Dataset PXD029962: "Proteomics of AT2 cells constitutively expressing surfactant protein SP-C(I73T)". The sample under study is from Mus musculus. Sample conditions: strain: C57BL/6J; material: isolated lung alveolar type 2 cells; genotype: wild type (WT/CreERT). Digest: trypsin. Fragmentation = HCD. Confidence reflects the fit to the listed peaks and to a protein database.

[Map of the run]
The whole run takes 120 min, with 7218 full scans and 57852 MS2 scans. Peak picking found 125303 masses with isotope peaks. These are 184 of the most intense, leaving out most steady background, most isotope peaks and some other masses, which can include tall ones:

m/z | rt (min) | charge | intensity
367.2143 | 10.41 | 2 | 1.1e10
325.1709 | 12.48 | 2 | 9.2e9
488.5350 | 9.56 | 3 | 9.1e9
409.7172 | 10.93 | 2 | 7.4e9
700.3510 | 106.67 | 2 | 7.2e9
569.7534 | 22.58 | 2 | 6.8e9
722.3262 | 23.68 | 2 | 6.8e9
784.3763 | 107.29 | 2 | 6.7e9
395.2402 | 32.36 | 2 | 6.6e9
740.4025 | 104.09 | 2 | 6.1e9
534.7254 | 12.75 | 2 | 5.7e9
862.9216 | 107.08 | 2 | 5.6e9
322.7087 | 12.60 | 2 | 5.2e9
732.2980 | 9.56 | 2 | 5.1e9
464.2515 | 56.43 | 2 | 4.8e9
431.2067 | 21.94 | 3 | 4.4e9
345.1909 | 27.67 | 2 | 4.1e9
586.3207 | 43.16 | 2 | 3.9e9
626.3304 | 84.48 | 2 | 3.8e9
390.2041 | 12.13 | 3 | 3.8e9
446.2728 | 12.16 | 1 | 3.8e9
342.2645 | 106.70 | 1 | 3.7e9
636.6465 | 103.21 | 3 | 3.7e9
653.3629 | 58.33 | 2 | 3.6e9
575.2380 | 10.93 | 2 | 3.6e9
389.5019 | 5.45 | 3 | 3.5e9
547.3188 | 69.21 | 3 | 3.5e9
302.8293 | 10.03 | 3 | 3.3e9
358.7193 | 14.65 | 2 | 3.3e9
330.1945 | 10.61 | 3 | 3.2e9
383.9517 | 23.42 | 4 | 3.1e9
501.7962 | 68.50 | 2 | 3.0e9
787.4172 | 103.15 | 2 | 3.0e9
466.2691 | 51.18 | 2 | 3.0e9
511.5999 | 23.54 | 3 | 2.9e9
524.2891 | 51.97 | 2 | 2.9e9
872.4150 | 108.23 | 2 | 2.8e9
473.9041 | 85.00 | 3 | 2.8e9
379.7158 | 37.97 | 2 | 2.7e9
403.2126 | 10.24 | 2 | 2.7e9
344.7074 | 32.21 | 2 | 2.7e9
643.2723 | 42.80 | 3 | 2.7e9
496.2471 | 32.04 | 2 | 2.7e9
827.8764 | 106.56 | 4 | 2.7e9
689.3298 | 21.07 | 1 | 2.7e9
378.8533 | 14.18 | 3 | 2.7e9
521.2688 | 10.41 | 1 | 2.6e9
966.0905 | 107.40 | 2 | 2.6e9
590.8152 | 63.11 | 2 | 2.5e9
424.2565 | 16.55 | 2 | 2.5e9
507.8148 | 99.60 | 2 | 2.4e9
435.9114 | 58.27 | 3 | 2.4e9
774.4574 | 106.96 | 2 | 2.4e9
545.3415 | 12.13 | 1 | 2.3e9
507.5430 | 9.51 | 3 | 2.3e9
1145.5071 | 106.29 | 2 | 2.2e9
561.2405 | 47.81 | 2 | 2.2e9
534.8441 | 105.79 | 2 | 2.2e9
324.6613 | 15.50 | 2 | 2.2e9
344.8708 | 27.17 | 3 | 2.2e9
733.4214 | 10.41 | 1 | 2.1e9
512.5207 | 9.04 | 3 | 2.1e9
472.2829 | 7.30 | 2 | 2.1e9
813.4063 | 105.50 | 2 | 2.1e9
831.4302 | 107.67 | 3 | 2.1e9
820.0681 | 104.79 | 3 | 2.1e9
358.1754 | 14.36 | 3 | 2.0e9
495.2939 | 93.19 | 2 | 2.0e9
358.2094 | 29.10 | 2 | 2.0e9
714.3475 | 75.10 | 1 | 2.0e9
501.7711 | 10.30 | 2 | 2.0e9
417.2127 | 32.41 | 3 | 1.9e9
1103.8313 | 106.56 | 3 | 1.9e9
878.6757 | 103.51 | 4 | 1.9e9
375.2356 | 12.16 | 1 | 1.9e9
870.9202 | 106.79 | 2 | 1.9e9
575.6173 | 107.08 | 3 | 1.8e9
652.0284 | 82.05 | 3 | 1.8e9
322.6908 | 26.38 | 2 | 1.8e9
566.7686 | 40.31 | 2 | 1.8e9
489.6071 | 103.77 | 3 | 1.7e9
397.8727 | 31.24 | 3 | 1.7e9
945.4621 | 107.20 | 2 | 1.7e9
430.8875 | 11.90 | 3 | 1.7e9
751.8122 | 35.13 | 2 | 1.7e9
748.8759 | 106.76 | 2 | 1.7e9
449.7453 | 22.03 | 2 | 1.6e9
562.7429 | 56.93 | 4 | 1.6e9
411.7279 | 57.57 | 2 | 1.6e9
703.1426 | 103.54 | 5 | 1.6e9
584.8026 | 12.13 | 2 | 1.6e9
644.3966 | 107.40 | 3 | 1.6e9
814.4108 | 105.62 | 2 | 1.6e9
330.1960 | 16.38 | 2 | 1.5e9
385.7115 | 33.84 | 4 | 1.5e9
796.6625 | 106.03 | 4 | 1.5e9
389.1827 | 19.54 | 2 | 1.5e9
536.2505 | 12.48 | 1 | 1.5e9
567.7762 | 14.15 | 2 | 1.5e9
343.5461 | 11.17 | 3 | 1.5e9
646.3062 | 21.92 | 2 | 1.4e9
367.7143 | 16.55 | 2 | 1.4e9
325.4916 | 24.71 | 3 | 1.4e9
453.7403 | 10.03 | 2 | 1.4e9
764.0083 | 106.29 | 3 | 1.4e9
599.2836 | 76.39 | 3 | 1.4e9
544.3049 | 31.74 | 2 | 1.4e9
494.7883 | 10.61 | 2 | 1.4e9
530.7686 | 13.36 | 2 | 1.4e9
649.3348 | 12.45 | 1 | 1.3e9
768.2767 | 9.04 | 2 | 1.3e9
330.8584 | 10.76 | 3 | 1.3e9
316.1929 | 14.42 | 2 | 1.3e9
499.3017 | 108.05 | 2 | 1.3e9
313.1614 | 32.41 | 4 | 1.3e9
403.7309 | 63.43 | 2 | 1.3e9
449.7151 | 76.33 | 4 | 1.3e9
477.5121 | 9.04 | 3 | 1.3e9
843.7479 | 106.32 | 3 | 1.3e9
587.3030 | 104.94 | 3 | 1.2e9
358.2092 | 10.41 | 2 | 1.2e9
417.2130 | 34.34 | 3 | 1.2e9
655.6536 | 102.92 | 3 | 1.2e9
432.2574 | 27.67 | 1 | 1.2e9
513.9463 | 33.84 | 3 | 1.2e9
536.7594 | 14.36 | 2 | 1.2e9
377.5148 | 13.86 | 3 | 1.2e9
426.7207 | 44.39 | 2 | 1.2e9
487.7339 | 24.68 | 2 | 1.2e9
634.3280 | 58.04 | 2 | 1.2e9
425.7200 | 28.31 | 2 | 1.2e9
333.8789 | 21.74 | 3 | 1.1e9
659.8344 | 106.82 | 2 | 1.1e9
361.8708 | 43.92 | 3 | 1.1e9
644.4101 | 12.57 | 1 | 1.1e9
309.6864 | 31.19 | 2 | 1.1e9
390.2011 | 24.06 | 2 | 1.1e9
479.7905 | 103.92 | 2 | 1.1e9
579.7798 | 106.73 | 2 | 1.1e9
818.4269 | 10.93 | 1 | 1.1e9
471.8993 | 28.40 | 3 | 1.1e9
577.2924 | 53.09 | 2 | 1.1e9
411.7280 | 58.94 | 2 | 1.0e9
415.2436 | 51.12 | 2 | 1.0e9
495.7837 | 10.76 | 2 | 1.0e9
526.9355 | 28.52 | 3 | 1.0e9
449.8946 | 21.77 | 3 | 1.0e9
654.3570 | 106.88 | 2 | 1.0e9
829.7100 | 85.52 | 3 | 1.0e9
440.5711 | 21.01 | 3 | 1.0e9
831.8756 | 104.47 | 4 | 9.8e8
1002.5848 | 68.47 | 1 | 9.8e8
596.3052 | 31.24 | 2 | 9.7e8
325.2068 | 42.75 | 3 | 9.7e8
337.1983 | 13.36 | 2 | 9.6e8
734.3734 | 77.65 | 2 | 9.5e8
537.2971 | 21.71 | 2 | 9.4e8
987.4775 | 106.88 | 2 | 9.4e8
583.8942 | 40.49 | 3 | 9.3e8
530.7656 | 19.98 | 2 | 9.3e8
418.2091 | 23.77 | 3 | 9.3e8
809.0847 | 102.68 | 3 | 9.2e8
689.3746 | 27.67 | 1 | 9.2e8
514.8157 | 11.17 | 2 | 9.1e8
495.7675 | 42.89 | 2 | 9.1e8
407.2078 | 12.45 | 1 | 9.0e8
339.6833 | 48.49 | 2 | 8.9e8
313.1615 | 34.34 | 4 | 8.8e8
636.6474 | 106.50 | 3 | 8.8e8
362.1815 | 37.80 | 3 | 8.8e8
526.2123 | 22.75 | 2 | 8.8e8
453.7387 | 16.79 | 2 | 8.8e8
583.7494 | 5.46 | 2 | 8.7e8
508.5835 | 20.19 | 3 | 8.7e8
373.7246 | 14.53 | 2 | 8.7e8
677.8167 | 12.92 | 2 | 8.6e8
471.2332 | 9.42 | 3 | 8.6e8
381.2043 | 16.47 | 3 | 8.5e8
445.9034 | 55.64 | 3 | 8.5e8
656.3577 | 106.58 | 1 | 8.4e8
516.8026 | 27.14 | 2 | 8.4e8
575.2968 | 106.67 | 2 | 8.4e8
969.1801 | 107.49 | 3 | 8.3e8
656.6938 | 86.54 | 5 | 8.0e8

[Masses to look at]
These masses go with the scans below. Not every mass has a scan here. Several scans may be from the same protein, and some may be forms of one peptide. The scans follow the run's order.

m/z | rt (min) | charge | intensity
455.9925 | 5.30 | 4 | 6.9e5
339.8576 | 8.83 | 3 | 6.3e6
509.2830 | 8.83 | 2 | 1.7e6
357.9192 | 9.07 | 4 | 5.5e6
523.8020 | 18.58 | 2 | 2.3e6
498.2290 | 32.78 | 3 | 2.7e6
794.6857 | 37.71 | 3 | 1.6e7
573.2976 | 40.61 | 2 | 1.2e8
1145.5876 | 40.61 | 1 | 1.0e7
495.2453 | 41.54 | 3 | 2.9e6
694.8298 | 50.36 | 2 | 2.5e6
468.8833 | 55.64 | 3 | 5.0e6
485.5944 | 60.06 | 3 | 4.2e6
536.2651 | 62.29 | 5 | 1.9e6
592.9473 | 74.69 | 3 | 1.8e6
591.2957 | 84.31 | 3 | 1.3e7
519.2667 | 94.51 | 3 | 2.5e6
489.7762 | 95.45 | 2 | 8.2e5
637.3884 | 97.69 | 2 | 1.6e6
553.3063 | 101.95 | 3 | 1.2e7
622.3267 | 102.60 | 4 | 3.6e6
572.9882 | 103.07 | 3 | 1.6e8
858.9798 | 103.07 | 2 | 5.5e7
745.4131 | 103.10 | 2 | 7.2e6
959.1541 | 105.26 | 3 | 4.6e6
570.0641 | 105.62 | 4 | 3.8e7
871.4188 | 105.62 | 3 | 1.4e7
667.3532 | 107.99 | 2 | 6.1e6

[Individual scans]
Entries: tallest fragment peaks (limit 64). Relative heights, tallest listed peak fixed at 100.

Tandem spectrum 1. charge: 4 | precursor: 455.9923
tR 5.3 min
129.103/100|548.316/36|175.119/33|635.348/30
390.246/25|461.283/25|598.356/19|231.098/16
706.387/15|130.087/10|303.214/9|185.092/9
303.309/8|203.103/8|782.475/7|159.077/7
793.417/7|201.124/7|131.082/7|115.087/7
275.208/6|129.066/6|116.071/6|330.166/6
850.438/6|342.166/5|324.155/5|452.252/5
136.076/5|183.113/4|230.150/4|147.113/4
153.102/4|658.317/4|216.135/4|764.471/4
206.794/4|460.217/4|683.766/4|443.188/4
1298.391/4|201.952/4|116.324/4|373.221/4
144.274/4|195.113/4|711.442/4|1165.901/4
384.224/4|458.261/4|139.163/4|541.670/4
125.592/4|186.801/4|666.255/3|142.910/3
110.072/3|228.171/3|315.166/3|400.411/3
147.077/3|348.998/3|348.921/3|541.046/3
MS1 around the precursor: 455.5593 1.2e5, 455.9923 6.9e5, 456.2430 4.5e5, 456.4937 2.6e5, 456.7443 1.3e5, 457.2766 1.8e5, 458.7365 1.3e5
Peptide call: KTEVKPSSNGSASSASKR
Confidence: very strong
Source protein: Trimeric intracellular cation channel type B (Tmem38b, Q9DAV9)
Identified fragments: 175.12 is y1 +R; 303.21 is y2 +K; 390.25 is y3 +S; 461.28 is y4 +A; 548.32 is y5 +S; 635.35 is y6 +S; 706.39 is y7 +A; 793.42 is y8 +S; 850.44 is y9 +G; 230.15 is b2 +KT; 458.26 is b4 +EV; 373.22 is y3-NH3; 342.17 is b3-NH3; 330.17 is internal TEV; 443.19 is internal PSSNG

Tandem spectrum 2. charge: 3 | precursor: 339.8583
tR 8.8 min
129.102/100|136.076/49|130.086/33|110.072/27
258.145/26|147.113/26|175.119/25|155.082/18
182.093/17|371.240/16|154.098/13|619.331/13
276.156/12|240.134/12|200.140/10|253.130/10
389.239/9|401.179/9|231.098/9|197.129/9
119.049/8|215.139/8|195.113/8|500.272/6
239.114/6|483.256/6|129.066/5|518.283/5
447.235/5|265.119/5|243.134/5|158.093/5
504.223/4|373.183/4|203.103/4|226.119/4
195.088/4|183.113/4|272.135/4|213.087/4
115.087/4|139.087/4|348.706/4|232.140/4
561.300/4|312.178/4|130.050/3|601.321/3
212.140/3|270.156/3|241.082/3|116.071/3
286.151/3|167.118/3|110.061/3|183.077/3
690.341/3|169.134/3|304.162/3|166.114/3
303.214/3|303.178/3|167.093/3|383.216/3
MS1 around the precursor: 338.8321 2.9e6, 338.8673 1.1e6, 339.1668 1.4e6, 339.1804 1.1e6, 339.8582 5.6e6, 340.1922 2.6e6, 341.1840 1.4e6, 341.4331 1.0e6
Peptide call: QAAKTEIEK
Confidence: very strong
Source protein: Proteasome subunit alpha type-3 (Psma3, O70435)
Identified fragments: 147.11 is y1 +K; 276.16 is y2 +E; 389.24 is y3 +I; 518.28 is y4 +E; 619.33 is y5 +T; 129.10 is y1-H2O; 130.09 is y1-NH3; 258.15 is y2-H2O; 500.27 is y4-H2O; 601.32 is y5-H2O; 182.09 is b2-H2O; 183.08 is b2-NH3; 253.13 is b3-H2O; 483.26 is b5-NH3

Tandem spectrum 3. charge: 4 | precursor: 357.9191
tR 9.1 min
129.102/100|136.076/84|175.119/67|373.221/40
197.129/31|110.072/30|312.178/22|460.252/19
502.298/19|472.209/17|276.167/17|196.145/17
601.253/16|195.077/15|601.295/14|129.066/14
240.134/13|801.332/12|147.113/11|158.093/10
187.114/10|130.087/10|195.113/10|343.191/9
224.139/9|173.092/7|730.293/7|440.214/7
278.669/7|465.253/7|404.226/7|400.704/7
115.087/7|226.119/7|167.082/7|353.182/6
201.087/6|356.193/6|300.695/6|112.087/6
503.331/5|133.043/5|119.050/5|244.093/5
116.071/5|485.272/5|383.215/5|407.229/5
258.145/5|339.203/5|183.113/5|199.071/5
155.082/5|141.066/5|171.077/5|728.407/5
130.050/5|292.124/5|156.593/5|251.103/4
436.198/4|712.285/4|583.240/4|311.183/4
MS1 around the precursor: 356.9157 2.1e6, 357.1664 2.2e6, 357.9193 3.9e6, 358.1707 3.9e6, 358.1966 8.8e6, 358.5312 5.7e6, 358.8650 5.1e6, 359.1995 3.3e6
Peptide call: QLEEKAEEC[Carbamidomethyl]HR
Confidence: very strong
Source protein: Cingulin (Cgn, P59242)
Identified fragments: 175.12 is y1 +R; 312.18 is y2 +H; 156.59 is y2^2; 472.21 is y3 +C[Carbamidomethyl]; 601.25 is y4 +E; 201.09 is y4^3; 730.29 is y5 +E; 801.33 is y6 +A; 158.09 is y1-NH3; 583.24 is y4-H2O; 292.12 is y4-H2O^2; 712.29 is y5-H2O; 224.14 is b2-H2O; 353.18 is b3-H2O; 110.07 is imm H; 112.09 is imm R-NH3; 133.04 is imm C(cam)

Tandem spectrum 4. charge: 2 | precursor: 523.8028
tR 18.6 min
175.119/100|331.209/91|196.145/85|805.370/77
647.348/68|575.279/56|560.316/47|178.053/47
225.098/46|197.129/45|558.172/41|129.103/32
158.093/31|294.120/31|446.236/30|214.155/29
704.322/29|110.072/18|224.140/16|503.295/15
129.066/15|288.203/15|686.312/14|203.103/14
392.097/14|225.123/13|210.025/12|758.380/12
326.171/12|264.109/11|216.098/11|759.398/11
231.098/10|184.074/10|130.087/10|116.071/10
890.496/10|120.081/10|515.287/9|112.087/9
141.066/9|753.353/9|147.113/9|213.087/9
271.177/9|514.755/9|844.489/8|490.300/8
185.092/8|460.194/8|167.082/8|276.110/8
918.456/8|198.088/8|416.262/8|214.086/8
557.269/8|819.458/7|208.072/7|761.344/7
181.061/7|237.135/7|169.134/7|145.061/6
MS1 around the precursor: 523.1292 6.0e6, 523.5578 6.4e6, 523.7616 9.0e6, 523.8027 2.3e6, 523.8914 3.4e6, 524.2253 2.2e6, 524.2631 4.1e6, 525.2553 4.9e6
Peptide call: RATVETTLR
Confidence: very strong
Source protein: Cingulin (Cgn, P59242)
Identified fragments: 175.12 is y1 +R; 288.20 is y2 +L; 490.30 is y4 +TT; 819.46 is y7 +TVE; 890.50 is y8 +A; 759.40 is b7; 158.09 is y1-NH3; 271.18 is y2-NH3; 515.29 is precursor-NH3^2; 112.09 is imm R-NH3

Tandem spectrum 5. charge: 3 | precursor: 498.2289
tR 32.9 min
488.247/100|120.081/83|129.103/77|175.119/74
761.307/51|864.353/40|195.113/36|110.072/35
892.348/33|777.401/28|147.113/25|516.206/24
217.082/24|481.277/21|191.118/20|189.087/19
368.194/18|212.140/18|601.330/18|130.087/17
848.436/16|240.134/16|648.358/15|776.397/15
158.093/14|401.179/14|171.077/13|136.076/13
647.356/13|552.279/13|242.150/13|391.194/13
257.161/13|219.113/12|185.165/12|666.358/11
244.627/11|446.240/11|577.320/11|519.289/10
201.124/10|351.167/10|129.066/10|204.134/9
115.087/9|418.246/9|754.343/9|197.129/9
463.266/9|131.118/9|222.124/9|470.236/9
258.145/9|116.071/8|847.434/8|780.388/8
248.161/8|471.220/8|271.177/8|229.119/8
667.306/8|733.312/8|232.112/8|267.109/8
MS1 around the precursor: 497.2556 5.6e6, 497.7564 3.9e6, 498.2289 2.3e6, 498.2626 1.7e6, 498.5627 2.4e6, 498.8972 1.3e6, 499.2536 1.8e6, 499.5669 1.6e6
Peptide call: REDDTSGMLPTDR
Confidence: very strong
Source protein: LIM domain only 7 (Lmo7, F6VG99)
Identified fragments: 175.12 is y1 +R; 391.19 is y3 +TD; 488.25 is y4 +P; 244.63 is y4^2; 601.33 is y5 +L; 401.18 is b3 +RED; 516.21 is b4 +D; 761.31 is b7 +TSG; 892.35 is b8 +M; 158.09 is y1-NH3; 470.24 is y4-H2O; 471.22 is y4-NH3; 733.31 is a7; 864.35 is a8

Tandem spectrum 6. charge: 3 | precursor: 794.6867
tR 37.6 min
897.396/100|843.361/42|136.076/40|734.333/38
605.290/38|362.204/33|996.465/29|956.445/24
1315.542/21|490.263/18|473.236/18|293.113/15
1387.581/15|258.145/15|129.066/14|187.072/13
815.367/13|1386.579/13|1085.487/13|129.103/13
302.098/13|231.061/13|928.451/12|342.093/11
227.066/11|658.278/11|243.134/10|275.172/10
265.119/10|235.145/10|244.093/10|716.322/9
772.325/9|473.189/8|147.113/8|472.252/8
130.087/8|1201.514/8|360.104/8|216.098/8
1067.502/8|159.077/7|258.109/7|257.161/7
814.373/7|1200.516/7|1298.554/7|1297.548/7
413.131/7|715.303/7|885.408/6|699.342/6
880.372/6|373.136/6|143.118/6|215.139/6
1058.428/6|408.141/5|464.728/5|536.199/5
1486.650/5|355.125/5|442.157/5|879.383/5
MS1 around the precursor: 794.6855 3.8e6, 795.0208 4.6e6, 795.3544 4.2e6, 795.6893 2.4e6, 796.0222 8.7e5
Peptide call: AGEEDRGQLEDDAVYEDQSQK
Confidence: very strong
Source protein: LIM domain only 7 (Lmo7, F6VG99)
Identified fragments: 147.11 is y1 +K; 275.17 is y2 +Q; 362.20 is y3 +S; 490.26 is y4 +Q; 605.29 is y5 +D; 734.33 is y6 +E; 897.40 is y7 +Y; 996.47 is y8 +V; 1067.50 is y9 +A; 1297.55 is y11 +DD; 129.07 is b2 +AG; 258.11 is b3 +E; 658.28 is b6 +EDR; 715.30 is b7 +G; 843.36 is b8 +Q; 956.45 is b9 +L; 1085.49 is b10 +E; 1200.52 is b11 +D; 1315.54 is b12 +D; 1386.58 is b13 +A; 129.10 is y1-H2O; 130.09 is y1-NH3; 257.16 is y2-H2O; 258.15 is y2-NH3; 472.25 is y4-H2O; 473.24 is y4-NH3; 716.32 is y6-H2O; 879.38 is y7-H2O; 880.37 is y7-NH3; 815.37 is a8; 928.45 is a9; 159.08 is internal GE-CO; 187.07 is internal GE; 215.14 is internal LE-CO; 216.10 is internal QS; 231.06 is internal DD; 243.13 is internal LE; 244.09 is internal DQ; 265.12 is internal YE-CO; 293.11 is internal YE; 302.10 is internal DDA; 342.09 is internal EDD-H2O; 355.13 is internal EDQ-H2O; 360.10 is internal EDD; 373.14 is internal EDQ; 408.14 is internal YED; 473.19 is internal LEDD; 536.20 is internal YEDQ; 136.08 is imm Y; 1201.51 is b11 iso1; 1298.55 is y11 iso1; 1387.58 is b13 iso1

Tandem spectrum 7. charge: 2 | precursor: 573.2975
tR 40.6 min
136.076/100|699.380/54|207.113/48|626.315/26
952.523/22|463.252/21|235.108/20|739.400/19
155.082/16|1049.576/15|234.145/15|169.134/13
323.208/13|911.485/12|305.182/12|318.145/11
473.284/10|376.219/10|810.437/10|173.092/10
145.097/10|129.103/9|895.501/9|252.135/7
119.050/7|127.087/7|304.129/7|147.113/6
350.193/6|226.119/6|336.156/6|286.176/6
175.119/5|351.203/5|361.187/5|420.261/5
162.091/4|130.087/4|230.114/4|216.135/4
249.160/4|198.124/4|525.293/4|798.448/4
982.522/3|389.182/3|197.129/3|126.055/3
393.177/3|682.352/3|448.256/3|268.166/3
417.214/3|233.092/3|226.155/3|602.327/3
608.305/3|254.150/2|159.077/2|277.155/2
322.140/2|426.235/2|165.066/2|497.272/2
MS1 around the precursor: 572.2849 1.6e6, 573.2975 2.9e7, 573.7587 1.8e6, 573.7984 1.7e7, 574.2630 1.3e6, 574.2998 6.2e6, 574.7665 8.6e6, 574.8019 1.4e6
Peptide call: YATALYSAASK
Confidence: very strong
Source protein: ATP synthase peripheral stalk subunit OSCP, mitochondrial (Atp5po, Q9DB20)
Identified fragments: 147.11 is y1 +K; 234.15 is y2 +S; 305.18 is y3 +A; 376.22 is y4 +A; 463.25 is y5 +S; 626.32 is y6 +Y; 739.40 is y7 +L; 810.44 is y8 +A; 911.49 is y9 +T; 982.52 is y10 +A; 235.11 is b2 +YA; 336.16 is b3 +T; 129.10 is y1-H2O; 130.09 is y1-NH3; 216.14 is y2-H2O; 608.31 is y6-H2O; 318.15 is b3-H2O; 389.18 is b4-H2O; 207.11 is a2; 145.10 is internal AT-CO; 155.08 is internal AT-H2O; 159.08 is internal SA; 173.09 is internal AT; 230.11 is internal SAA; 249.16 is internal LY-CO; 268.17 is internal TAL-H2O; 277.16 is internal LY; 286.18 is internal TAL; 304.13 is internal YSA-H2O; 322.14 is internal YSA; 393.18 is internal YSAA; 136.08 is imm Y

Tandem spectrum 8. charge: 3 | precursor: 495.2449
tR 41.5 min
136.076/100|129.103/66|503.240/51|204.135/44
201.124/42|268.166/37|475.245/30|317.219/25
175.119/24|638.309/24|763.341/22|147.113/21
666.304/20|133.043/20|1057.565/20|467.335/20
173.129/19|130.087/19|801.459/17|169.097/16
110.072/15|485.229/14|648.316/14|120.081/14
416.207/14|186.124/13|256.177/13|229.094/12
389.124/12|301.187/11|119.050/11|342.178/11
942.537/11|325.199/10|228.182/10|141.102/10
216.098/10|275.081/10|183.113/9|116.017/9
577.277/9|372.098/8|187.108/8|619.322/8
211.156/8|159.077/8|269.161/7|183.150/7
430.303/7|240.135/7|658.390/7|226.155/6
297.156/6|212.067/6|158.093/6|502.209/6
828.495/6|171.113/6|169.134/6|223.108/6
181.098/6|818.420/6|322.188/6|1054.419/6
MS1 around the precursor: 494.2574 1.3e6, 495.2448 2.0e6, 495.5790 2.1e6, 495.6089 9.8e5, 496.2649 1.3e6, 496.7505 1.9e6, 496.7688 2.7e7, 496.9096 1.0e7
Peptide call: RVC[Carbamidomethyl]SYC[Carbamidomethyl]NNILGK
Confidence: very strong
Source protein: LIM domain only 7 (Lmo7, F6VG99)
Identified fragments: 147.11 is y1 +K; 204.14 is y2 +G; 317.22 is y3 +L; 430.30 is y4 +I; 658.39 is y6 +NN; 818.42 is y7 +C[Carbamidomethyl]; 256.18 is b2 +RV; 416.21 is b3 +C[Carbamidomethyl]; 503.24 is b4 +S; 666.30 is b5 +Y; 1054.42 is b8 +C[Carbamidomethyl]NN; 129.10 is y1-H2O; 130.09 is y1-NH3; 186.12 is y2-H2O; 187.11 is y2-NH3; 120.08 is b2-NH3^2; 485.23 is b4-H2O; 228.18 is a2; 475.25 is a4; 638.31 is a5; 342.18 is internal NNI; 389.12 is internal C[Carbamidomethyl]NN; 502.21 is internal C[Carbamidomethyl]NNI; 133.04 is imm C(cam); 136.08 is imm Y

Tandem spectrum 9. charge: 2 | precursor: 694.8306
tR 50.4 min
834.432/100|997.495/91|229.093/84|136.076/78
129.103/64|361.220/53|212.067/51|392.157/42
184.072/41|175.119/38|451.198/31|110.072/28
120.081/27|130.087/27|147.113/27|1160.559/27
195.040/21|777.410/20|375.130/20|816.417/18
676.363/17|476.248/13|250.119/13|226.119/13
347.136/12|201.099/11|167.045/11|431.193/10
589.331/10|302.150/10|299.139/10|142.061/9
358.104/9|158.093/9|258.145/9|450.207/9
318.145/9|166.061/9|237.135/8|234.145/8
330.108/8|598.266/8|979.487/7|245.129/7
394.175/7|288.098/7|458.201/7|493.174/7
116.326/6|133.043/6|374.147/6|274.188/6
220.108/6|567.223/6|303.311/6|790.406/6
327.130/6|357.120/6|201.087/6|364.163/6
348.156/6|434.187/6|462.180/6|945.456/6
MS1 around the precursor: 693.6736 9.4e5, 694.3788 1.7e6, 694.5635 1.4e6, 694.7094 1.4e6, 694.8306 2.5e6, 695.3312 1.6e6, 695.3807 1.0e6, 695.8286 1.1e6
Peptide call: NNYYGTSIDSVR
Confidence: very strong
Source protein: MAGUK p55 subfamily member 7 (Mpp7, Q8BVD5)
Identified fragments: 175.12 is y1 +R; 274.19 is y2 +V; 361.22 is y3 +S; 476.25 is y4 +D; 589.33 is y5 +I; 676.36 is y6 +S; 777.41 is y7 +T; 834.43 is y8 +G; 997.50 is y9 +Y; 1160.56 is y10 +Y; 229.09 is b2 +NN; 392.16 is b3 +Y; 158.09 is y1-NH3; 816.42 is y8-H2O; 979.49 is y9-H2O; 212.07 is b2-NH3; 374.15 is b3-H2O; 375.13 is b3-NH3; 201.10 is a2; 364.16 is a3; 136.08 is imm Y

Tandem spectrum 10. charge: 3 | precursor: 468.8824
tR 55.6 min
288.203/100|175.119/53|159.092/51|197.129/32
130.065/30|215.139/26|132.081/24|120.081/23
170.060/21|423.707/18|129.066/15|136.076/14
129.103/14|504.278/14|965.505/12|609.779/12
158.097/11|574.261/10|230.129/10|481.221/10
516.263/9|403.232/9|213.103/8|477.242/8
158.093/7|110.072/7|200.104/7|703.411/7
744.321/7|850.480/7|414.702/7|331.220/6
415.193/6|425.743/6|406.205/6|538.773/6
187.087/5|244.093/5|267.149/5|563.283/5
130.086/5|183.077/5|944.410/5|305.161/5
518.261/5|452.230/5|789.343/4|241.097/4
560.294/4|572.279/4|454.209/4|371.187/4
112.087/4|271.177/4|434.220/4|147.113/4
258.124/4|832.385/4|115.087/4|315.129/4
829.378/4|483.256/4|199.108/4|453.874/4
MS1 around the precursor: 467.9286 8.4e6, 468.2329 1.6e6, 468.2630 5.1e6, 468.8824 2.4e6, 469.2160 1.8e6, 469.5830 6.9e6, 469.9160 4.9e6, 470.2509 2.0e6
Peptide call: WAWDQEEERR
Confidence: very strong
Source protein: LIM domain only 7 (Lmo7, F6VG99)
Identified fragments: 175.12 is y1 +R; 331.22 is y2 +R; 423.71 is y6^2; 481.22 is y7^2 +D; 574.26 is y8^2 +W; 609.78 is y9^2 +A; 258.12 is b2 +WA; 158.09 is y1-NH3; 572.28 is y4-NH3; 829.38 is y6-NH3; 414.70 is y6-H2O^2; 415.19 is y6-NH3^2; 944.41 is y7-NH3; 230.13 is a2; 112.09 is imm R-NH3; 159.09 is imm W

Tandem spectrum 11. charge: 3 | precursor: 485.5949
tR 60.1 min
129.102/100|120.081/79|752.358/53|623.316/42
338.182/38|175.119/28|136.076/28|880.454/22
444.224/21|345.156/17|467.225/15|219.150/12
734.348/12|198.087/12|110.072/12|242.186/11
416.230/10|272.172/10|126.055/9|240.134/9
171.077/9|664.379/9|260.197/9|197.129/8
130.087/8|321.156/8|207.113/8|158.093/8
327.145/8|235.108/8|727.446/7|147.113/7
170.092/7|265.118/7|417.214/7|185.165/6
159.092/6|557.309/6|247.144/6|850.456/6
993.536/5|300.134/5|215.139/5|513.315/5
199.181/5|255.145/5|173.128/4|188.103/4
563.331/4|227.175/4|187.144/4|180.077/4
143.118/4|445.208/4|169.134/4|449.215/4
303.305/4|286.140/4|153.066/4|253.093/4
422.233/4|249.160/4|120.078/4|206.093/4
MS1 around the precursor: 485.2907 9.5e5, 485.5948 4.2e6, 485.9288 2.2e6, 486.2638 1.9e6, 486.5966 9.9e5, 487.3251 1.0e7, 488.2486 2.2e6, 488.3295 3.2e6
Peptide call: QSFVLKEGVEYR
Confidence: very strong
Source protein: Rho GDP-dissociation inhibitor 1 (Arhgdia, Q99PT1)
Identified fragments: 175.12 is y1 +R; 338.18 is y2 +Y; 467.23 is y3 +E; 623.32 is y5 +GV; 752.36 is y6 +E; 880.45 is y7 +K; 993.54 is y8 +L; 158.09 is y1-NH3; 321.16 is y2-NH3; 449.22 is y3-H2O; 734.35 is y6-H2O; 198.09 is b2-H2O; 345.16 is b3-H2O; 444.22 is b4-H2O; 445.21 is b4-NH3; 557.31 is b5-H2O; 188.10 is a2; 207.11 is internal SF-CO; 219.15 is internal FV-CO; 235.11 is internal SF; 242.19 is internal LK; 247.14 is internal FV; 286.14 is internal EGV; 120.08 is imm F; 136.08 is imm Y

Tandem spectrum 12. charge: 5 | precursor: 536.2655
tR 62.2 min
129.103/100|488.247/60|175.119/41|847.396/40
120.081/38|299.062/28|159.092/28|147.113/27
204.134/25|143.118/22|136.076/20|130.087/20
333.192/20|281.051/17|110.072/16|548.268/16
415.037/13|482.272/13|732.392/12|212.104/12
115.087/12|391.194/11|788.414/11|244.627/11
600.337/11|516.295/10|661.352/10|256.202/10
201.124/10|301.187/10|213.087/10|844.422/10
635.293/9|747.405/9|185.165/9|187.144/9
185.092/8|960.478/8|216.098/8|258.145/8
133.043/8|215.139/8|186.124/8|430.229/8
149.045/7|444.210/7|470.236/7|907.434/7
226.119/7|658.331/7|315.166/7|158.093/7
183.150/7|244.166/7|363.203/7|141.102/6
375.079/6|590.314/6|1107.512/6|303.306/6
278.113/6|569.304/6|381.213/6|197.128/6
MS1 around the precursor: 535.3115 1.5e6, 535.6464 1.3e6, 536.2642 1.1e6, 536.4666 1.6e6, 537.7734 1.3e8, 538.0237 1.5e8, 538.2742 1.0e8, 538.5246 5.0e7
Compared with scan 5, the neutral mass is about 1184.63 Da heavier. Recurring here: that scan's y1, y3, y4 and y4^2.
Peptide call: RPIDSYDLPKREDDTSGMLPTDR
Confidence: strong
Source protein: LIM domain only 7 (Lmo7, F6VG99)
Identified fragments: 175.12 is y1 +R; 391.19 is y3 +TD; 488.25 is y4 +P; 244.63 is y4^2; 482.27 is b4; 569.30 is b5 +S; 847.40 is b7 +YD; 960.48 is b8 +L; 158.09 is y1-NH3; 470.24 is y4-H2O; 907.43 is y16-NH3^2; 136.08 is imm Y

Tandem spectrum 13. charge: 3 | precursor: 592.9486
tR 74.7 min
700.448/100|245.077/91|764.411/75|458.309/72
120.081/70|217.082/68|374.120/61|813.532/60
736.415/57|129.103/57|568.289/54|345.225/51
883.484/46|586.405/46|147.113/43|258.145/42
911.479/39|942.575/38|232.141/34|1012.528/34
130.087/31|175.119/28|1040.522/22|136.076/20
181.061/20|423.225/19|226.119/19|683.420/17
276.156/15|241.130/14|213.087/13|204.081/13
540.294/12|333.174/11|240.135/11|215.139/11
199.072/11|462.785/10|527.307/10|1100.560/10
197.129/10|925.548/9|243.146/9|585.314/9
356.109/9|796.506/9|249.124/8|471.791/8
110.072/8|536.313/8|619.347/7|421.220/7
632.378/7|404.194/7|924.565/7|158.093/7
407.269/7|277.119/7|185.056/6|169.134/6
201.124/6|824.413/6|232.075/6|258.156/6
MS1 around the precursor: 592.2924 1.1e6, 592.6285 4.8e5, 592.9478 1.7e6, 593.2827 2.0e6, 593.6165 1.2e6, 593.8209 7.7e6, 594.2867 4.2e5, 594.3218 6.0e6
Peptide call: C[Carbamidomethyl]AMNSLPDIEEVKDR
Confidence: weak
Source protein: Interferon regulatory factor 2 (Irf2, P23906), if the peptide is right
Identified fragments: 175.12 is y1 +R; 1100.56 is y9; 232.08 is b2 +C[Carbamidomethyl]A; 158.09 is y1-NH3; 204.08 is a2

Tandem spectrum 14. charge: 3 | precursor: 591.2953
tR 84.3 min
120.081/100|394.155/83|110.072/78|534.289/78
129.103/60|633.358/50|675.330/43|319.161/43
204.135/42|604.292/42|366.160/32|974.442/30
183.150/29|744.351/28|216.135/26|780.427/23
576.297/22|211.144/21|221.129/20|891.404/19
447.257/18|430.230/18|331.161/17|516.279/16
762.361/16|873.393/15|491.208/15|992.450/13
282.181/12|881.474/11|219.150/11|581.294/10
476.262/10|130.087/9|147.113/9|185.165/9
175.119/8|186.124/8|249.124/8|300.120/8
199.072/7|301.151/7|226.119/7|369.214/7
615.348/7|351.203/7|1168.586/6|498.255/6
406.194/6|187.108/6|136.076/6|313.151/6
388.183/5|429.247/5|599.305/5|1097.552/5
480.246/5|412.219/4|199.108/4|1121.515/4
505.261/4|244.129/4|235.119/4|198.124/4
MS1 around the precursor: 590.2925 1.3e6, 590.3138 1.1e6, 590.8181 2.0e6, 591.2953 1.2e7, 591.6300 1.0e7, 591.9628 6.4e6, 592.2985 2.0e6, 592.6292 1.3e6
Peptide call: KKPYEC[Carbamidomethyl]GEC[Carbamidomethyl]GRIFK
Confidence: moderate
Source protein: Zinc finger protein 41 (Zfp41, Q02526), if the peptide is right
Identified fragments: 147.11 is y1 +K; 204.14 is y3^2 +IF; 282.18 is y4^2 +R; 780.43 is y6 +C[Carbamidomethyl]G; 129.10 is b2^2 +KK; 992.45 is b8; 130.09 is y1-NH3; 974.44 is b8-H2O; 120.08 is imm F; 136.08 is imm Y

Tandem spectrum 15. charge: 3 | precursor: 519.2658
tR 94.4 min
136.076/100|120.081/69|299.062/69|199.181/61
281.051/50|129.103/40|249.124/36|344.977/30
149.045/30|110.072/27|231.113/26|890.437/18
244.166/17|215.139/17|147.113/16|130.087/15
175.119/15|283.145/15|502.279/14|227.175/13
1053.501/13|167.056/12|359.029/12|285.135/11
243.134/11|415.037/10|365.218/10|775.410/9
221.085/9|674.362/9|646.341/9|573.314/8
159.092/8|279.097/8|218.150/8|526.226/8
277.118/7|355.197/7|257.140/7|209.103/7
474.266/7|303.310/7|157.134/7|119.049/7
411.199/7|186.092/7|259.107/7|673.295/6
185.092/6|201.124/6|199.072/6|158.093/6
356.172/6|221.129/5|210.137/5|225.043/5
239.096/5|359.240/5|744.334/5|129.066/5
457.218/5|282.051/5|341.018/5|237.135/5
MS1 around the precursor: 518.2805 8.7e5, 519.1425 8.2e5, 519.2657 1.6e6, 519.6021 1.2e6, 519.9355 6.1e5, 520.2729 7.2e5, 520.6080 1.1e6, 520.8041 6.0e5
Peptide call: LLEFYDTTAHFAK
Confidence: very strong
Source protein: Conserved oligomeric Golgi complex subunit 7 (Cog7, Q3UM29)
Identified fragments: 147.11 is y1 +K; 218.15 is y2 +A; 365.22 is y3 +F; 502.28 is y4 +H; 573.31 is y5 +A; 674.36 is y6 +T; 775.41 is y7 +T; 890.44 is y8 +D; 1053.50 is y9 +Y; 227.18 is b2 +LL; 129.10 is y1-H2O; 130.09 is y1-NH3; 201.12 is y2-NH3; 199.18 is a2; 356.17 is internal AHF; 411.20 is internal TTAH; 457.22 is internal TAHF; 110.07 is imm H; 120.08 is imm F; 136.08 is imm Y

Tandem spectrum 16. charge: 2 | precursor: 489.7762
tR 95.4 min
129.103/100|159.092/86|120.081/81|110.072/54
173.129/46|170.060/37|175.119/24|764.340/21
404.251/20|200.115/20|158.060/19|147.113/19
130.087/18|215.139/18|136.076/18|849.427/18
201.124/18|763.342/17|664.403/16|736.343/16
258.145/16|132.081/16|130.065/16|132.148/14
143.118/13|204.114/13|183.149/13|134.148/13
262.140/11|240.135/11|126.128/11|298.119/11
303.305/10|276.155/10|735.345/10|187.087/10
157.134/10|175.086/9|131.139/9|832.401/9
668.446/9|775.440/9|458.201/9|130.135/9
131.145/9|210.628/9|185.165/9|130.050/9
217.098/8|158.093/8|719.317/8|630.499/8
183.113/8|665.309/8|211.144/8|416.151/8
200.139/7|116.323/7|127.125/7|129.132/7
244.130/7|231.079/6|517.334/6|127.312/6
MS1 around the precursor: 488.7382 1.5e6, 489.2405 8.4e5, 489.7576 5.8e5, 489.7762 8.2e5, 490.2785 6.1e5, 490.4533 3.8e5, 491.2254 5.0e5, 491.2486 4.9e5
Peptide call: WQFIKEK
Confidence: strong
Source protein: Isocitrate dehydrogenase [NADP], mitochondrial (Idh2, P54071)
Identified fragments: 147.11 is y1 +K; 276.16 is y2 +E; 404.25 is y3 +K; 517.33 is y4 +I; 664.40 is y5 +F; 129.10 is y1-H2O; 130.09 is y1-NH3; 258.15 is y2-H2O; 775.44 is y6-NH3; 298.12 is b2-NH3; 120.08 is imm F; 159.09 is imm W

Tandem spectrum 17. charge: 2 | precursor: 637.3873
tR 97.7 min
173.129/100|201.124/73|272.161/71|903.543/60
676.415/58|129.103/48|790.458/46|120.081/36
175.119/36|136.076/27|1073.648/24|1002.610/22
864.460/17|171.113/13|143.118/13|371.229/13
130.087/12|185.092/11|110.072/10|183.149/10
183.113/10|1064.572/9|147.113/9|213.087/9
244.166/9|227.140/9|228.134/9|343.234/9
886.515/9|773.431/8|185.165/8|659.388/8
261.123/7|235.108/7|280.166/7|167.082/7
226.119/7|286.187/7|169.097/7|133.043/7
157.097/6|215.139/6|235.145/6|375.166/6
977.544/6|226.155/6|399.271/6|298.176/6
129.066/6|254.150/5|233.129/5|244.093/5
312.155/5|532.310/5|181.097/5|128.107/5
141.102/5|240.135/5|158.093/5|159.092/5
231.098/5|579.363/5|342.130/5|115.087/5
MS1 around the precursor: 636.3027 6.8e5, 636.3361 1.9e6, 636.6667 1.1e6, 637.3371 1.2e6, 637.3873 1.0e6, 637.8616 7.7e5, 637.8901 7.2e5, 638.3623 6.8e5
Peptide call: SLAVLNPYIKR
Confidence: very strong
Source protein: ATP synthase peripheral stalk subunit OSCP, mitochondrial (Atp5po, Q9DB20)
Identified fragments: 175.12 is y1 +R; 579.36 is y4 +YIK; 676.42 is y5 +P; 790.46 is y6 +N; 903.54 is y7 +L; 1002.61 is y8 +V; 1073.65 is y9 +A; 201.12 is b2 +SL; 272.16 is b3 +A; 371.23 is b4 +V; 158.09 is y1-NH3; 286.19 is y2-NH3; 399.27 is y3-NH3; 659.39 is y5-NH3; 773.43 is y6-NH3; 886.52 is y7-NH3; 183.11 is b2-H2O; 254.15 is b3-H2O; 173.13 is a2; 244.17 is a3; 343.23 is a4; 143.12 is internal AV-CO; 171.11 is internal AV; 228.13 is internal LN; 233.13 is internal PY-CO; 261.12 is internal PY; 375.17 is internal NPY; 136.08 is imm Y

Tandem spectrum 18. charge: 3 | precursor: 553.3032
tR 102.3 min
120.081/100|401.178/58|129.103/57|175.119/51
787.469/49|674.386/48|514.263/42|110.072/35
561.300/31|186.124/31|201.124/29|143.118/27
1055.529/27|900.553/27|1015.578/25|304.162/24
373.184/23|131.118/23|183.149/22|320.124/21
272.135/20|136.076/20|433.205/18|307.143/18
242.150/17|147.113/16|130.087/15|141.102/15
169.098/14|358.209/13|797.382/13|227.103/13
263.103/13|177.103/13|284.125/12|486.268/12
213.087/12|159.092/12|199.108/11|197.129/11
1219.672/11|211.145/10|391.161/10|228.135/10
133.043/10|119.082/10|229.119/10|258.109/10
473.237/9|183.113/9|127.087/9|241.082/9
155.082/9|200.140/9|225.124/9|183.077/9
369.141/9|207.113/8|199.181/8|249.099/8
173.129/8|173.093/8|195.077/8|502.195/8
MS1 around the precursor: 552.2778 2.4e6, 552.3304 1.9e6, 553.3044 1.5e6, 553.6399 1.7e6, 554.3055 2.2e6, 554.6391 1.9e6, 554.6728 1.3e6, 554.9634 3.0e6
Peptide call: LSQSGHM[Oxidation]LLNLSRGK with an M+1 precursor
Confidence: moderate
Competing matches: LSQSGH[Oxidation]MLLNLSRGK with an M+1 precursor [very weak]
Localization is not certain.
Source protein: E3 SUMO-protein ligase RanBP2 (Ranbp2, Q9ERU9)
Identified fragments under the best match: 147.11 is y1 +K; 674.39 is y6; 787.47 is y7 +L; 900.55 is y8 +L; 201.12 is b2 +LS; 473.24 is b5 +QSG; 129.10 is y1-H2O; 130.09 is y1-NH3; 186.12 is y2-H2O; 183.11 is b2-H2O; 173.13 is a2; 110.07 is imm H

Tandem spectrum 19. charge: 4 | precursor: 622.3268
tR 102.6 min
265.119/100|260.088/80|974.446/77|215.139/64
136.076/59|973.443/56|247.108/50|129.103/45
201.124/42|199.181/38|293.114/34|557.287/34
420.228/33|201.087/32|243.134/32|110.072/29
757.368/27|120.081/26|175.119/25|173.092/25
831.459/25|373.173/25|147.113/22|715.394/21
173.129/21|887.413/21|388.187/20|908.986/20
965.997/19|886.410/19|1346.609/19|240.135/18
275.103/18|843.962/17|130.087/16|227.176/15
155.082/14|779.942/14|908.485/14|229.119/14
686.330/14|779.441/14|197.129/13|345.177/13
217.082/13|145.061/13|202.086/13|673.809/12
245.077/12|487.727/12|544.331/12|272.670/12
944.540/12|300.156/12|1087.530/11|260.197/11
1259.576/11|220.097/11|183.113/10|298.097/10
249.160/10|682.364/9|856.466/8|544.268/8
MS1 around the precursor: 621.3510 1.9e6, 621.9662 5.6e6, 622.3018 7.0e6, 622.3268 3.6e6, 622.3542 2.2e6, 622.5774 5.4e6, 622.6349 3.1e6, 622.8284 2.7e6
Peptide call: LEAELDEEKNTVELLTDRVNR
Confidence: strong
Source protein: Cingulin (Cgn, P59242)
Identified fragments: 175.12 is y1 +R; 544.33 is y4 +RVN; 272.67 is y4^2; 715.39 is y12^2; 779.44 is y13^2 +K; 843.96 is y14^2 +E; 908.49 is y15^2 +E; 966.00 is y16^2 +D; 243.13 is b2 +LE; 686.33 is b12^2; 856.47 is y7-NH3; 215.14 is a2; 779.94 is y13^2 iso1; 908.99 is y15^2 iso1
Probable second peptide in the scan: EYLLSGDISEAEHC[Carbamidomethyl]LK, 3+, precursor 621.97. Ions: 147.11 is y1; 260.20 is y2; 293.11 is b2; 420.23 is y3; 557.29 is y4; 757.37 is y6; 886.41 is y7; 973.44 is y8

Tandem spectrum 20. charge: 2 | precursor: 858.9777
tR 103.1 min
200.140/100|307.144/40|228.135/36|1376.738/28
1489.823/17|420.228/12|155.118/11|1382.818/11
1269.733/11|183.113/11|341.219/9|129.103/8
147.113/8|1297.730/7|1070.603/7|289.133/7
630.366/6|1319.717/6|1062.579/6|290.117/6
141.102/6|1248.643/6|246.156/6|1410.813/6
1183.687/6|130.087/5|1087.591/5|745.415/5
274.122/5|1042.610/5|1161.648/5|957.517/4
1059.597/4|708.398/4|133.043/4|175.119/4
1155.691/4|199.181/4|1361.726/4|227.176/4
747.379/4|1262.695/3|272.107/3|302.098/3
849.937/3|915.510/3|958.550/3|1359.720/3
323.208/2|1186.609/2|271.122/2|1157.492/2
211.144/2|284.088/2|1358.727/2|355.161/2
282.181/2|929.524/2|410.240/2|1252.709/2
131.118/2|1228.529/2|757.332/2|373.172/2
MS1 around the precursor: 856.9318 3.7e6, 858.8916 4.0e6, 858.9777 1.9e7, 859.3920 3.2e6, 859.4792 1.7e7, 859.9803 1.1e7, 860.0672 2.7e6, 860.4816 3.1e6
Peptide call: NILGGTVFREPIIC[Carbamidomethyl]K
Confidence: very strong
Source protein: Isocitrate dehydrogenase [NADP], mitochondrial (Idh2, P54071)
Identified fragments: 147.11 is y1 +K; 307.14 is y2 +C[Carbamidomethyl]; 420.23 is y3 +I; 630.37 is y5 +PI; 915.51 is y7 +RE; 1062.58 is y8 +F; 1161.65 is y9 +V; 1262.70 is y10 +T; 1319.72 is y11 +G; 1376.74 is y12 +G; 1489.82 is y13 +L; 745.42 is y13^2; 228.14 is b2 +NI; 341.22 is b3 +L; 958.55 is b9; 1087.59 is b10 +E; 1297.73 is b12 +PI; 1410.81 is b13 +I; 129.10 is y1-H2O; 130.09 is y1-NH3; 289.13 is y2-H2O; 290.12 is y2-NH3; 1358.73 is y12-H2O; 1359.72 is y12-NH3; 323.21 is b3-H2O; 200.14 is a2; 1059.60 is a10; 1269.73 is a12; 1382.82 is a13; 199.18 is internal IL-CO; 211.14 is internal PI; 227.18 is internal IL; 274.12 is internal IC[Carbamidomethyl]; 133.04 is imm C(cam)

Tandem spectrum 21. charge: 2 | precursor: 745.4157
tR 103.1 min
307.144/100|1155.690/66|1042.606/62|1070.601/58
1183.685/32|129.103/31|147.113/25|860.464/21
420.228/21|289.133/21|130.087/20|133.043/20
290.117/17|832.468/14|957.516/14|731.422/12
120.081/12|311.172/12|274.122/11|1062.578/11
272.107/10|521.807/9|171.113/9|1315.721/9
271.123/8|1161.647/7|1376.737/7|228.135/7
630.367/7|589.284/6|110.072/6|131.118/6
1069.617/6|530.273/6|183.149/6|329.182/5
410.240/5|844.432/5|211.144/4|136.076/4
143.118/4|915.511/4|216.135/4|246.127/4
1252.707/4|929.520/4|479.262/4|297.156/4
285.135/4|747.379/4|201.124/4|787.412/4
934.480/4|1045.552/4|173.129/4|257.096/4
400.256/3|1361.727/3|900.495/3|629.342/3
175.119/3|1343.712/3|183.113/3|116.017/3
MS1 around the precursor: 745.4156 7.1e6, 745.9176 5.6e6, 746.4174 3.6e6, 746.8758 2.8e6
Relative to scan 20, the neutral mass is about 227.12 Da lighter. The two peak together, so the shorter may have broken off the longer in the ion source. The peaks in common include that scan's y1, y2, y3, y5, y7, y8, y9 and y12. Moved by the same mass: scan 20's b9 to 731.42 (b7 here), b10 to 860.46 (b8 here), b12 to 1070.60 (b10 here), b13 to 1183.69 (b11 here).
Peptide call: LGGTVFREPIIC[Carbamidomethyl]K
Confidence: very strong
Source protein: Isocitrate dehydrogenase [NADP], mitochondrial (Idh2, P54071)
Identified fragments: 147.11 is y1 +K; 307.14 is y2 +C[Carbamidomethyl]; 420.23 is y3 +I; 630.37 is y5 +PI; 915.51 is y7 +RE; 1062.58 is y8 +F; 1161.65 is y9 +V; 1376.74 is y12 +GGT; 171.11 is b2 +LG; 228.14 is b3 +G; 329.18 is b4 +T; 731.42 is b7 +VFR; 860.46 is b8 +E; 957.52 is b9 +P; 479.26 is b9^2; 1070.60 is b10 +I; 1183.69 is b11 +I; 1343.71 is b12 +C[Carbamidomethyl]; 129.10 is y1-H2O; 130.09 is y1-NH3; 289.13 is y2-H2O; 290.12 is y2-NH3; 1045.55 is y8-NH3; 311.17 is b4-H2O; 410.24 is b5-H2O; 143.12 is a2; 832.47 is a8; 929.52 is a9; 1042.61 is a10; 1155.69 is a11; 1315.72 is a12; 173.13 is internal TV-CO; 183.11 is internal TV-H2O; 183.15 is internal PI-CO; 201.12 is internal TV; 211.14 is internal PI; 246.13 is internal IC[Carbamidomethyl]-CO; 274.12 is internal IC[Carbamidomethyl]; 530.27 is internal FREP; 120.08 is imm F; 133.04 is imm C(cam)

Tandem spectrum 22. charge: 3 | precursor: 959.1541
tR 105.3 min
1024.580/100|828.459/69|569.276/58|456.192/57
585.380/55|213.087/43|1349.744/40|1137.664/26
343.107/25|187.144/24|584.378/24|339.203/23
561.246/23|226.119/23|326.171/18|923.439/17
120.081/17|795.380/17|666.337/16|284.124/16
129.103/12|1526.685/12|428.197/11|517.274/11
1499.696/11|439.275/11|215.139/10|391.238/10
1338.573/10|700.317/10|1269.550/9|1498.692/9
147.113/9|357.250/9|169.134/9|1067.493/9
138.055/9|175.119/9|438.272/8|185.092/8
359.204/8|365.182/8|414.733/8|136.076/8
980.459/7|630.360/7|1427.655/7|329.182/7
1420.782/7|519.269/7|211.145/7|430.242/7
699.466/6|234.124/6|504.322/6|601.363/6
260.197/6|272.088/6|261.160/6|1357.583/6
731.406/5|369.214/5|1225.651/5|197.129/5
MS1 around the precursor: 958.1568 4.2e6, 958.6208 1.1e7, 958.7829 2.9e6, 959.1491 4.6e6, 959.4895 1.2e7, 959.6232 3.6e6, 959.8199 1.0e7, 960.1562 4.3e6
Peptide call: RSQFFEQGSSDSVAPDLPVPTLSAPSR
Confidence: strong
Source protein: LIM domain only 7 (Lmo7, F6VG99)
Identified fragments: 175.12 is y1 +R; 359.20 is y3 +PS; 430.24 is y4 +A; 517.27 is y5 +S; 630.36 is y6 +L; 731.41 is y7 +T; 828.46 is y8 +P; 414.73 is y8^2; 1024.58 is y10 +PV; 1137.66 is y11 +L; 1349.74 is y13 +PD; 1420.78 is y14 +A; 519.27 is b4; 666.34 is b5 +F; 795.38 is b6 +E; 923.44 is b7 +Q; 980.46 is b8 +G; 1067.49 is b9 +S; 1269.55 is b11 +SD; 1526.69 is b14 +SVA; 1338.57 is b12-H2O; 1498.69 is a14; 169.13 is internal PV-CO; 185.09 is internal PS; 187.14 is internal TL-CO; 197.13 is internal PV; 211.15 is internal LP; 213.09 is internal PD; 215.14 is internal TL; 284.12 is internal APD; 326.17 is internal PDL; 369.21 is internal LSAP; 120.08 is imm F; 1499.70 is a14 iso1

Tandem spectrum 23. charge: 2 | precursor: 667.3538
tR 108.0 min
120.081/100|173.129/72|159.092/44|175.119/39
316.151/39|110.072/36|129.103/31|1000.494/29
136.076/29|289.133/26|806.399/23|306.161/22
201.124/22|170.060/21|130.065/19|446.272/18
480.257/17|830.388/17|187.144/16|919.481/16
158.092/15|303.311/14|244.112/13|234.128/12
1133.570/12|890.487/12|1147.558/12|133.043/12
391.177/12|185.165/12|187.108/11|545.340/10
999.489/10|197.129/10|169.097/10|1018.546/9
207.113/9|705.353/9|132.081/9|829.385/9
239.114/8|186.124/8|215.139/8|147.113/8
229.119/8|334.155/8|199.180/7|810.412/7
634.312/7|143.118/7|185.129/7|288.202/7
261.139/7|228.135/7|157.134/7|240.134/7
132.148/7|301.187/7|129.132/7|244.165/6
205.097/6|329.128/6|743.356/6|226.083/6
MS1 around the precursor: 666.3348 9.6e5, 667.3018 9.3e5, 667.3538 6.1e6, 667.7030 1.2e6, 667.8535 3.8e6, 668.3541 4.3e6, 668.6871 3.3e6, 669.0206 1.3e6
Peptide call: SLDVLTAWLC[Carbamidomethyl]R
Confidence: very strong
Source protein: Torsin-3A (Tor3a, Q9ER38)
Identified fragments: 175.12 is y1 +R; 634.31 is y4 +WLC[Carbamidomethyl]; 705.35 is y5 +A; 806.40 is y6 +T; 919.48 is y7 +L; 1018.55 is y8 +V; 1133.57 is y9 +D; 201.12 is b2 +SL; 316.15 is b3 +D; 158.09 is y1-NH3; 173.13 is a2; 133.04 is imm C(cam); 159.09 is imm W

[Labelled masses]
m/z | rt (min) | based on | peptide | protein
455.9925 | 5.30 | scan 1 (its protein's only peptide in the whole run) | KTEVKPSSNGSASSASKR | Tmem38b (rests on one peptide)
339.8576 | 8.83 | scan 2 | QAAKTEIEK | Psma3
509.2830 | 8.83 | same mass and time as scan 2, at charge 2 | QAAKTEIEK | Psma3
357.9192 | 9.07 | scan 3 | QLEEKAEEC[Carbamidomethyl]HR | Cgn
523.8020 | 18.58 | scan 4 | RATVETTLR | Cgn
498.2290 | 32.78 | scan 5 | REDDTSGMLPTDR | Lmo7
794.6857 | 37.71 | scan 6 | AGEEDRGQLEDDAVYEDQSQK | Lmo7
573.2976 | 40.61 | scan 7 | YATALYSAASK | Atp5po
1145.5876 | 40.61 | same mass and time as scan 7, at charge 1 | YATALYSAASK | Atp5po
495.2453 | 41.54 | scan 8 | RVC[Carbamidomethyl]SYC[Carbamidomethyl]NNILGK | Lmo7
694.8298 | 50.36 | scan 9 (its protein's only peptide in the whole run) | NNYYGTSIDSVR | Mpp7 (rests on one peptide)
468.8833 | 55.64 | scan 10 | WAWDQEEERR | Lmo7
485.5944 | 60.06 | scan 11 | QSFVLKEGVEYR | Arhgdia
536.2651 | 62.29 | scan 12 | RPIDSYDLPKREDDTSGMLPTDR | Lmo7
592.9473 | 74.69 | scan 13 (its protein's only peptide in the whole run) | C[Carbamidomethyl]AMNSLPDIEEVKDR (uncertain) | Irf2, if the peptide is right (rests on one peptide)
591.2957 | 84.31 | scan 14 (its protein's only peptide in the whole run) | KKPYEC[Carbamidomethyl]GEC[Carbamidomethyl]GRIFK (uncertain) | Zfp41, if the peptide is right (rests on one peptide)
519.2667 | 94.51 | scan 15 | LLEFYDTTAHFAK | Cog7
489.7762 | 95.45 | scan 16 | WQFIKEK | Idh2
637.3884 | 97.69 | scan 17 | SLAVLNPYIKR | Atp5po
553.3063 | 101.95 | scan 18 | LSQSGHM[Oxidation]LLNLSRGK with an M+1 precursor (site uncertain) | Ranbp2
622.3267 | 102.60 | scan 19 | LEAELDEEKNTVELLTDRVNR | Cgn
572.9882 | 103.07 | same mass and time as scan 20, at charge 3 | NILGGTVFREPIIC[Carbamidomethyl]K | Idh2
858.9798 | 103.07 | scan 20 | NILGGTVFREPIIC[Carbamidomethyl]K | Idh2
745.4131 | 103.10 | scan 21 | LGGTVFREPIIC[Carbamidomethyl]K | Idh2
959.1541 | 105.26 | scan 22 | RSQFFEQGSSDSVAPDLPVPTLSAPSR | Lmo7
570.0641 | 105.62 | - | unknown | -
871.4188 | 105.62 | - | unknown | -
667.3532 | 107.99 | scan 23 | SLDVLTAWLC[Carbamidomethyl]R | Tor3a

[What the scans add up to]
- Scans 3, 4 and 19: 3 peptides of Cingulin (Cgn, P59242). These scans cover residues 383-393, 706-714 and 962-982 of its 1191 residues.
- Scans 5, 6, 8, 10, 12 and 22: 6 peptides of LIM domain only 7 (Lmo7, F6VG99). These scans cover residues 1095-1131, 1216-1236, 1324-1346 and 1533-1544 of its 1604 residues.
- Scans 7 and 17: 2 peptides of ATP synthase peripheral stalk subunit OSCP, mitochondrial (Atp5po, Q9DB20). These scans cover residues 41-51 and 75-85 of its 213 residues.
- Scans 16, 20 and 21: 3 peptides of Isocitrate dehydrogenase [NADP], mitochondrial (Idh2, P54071). These scans cover residues 63-69 and 141-155 of its 452 residues.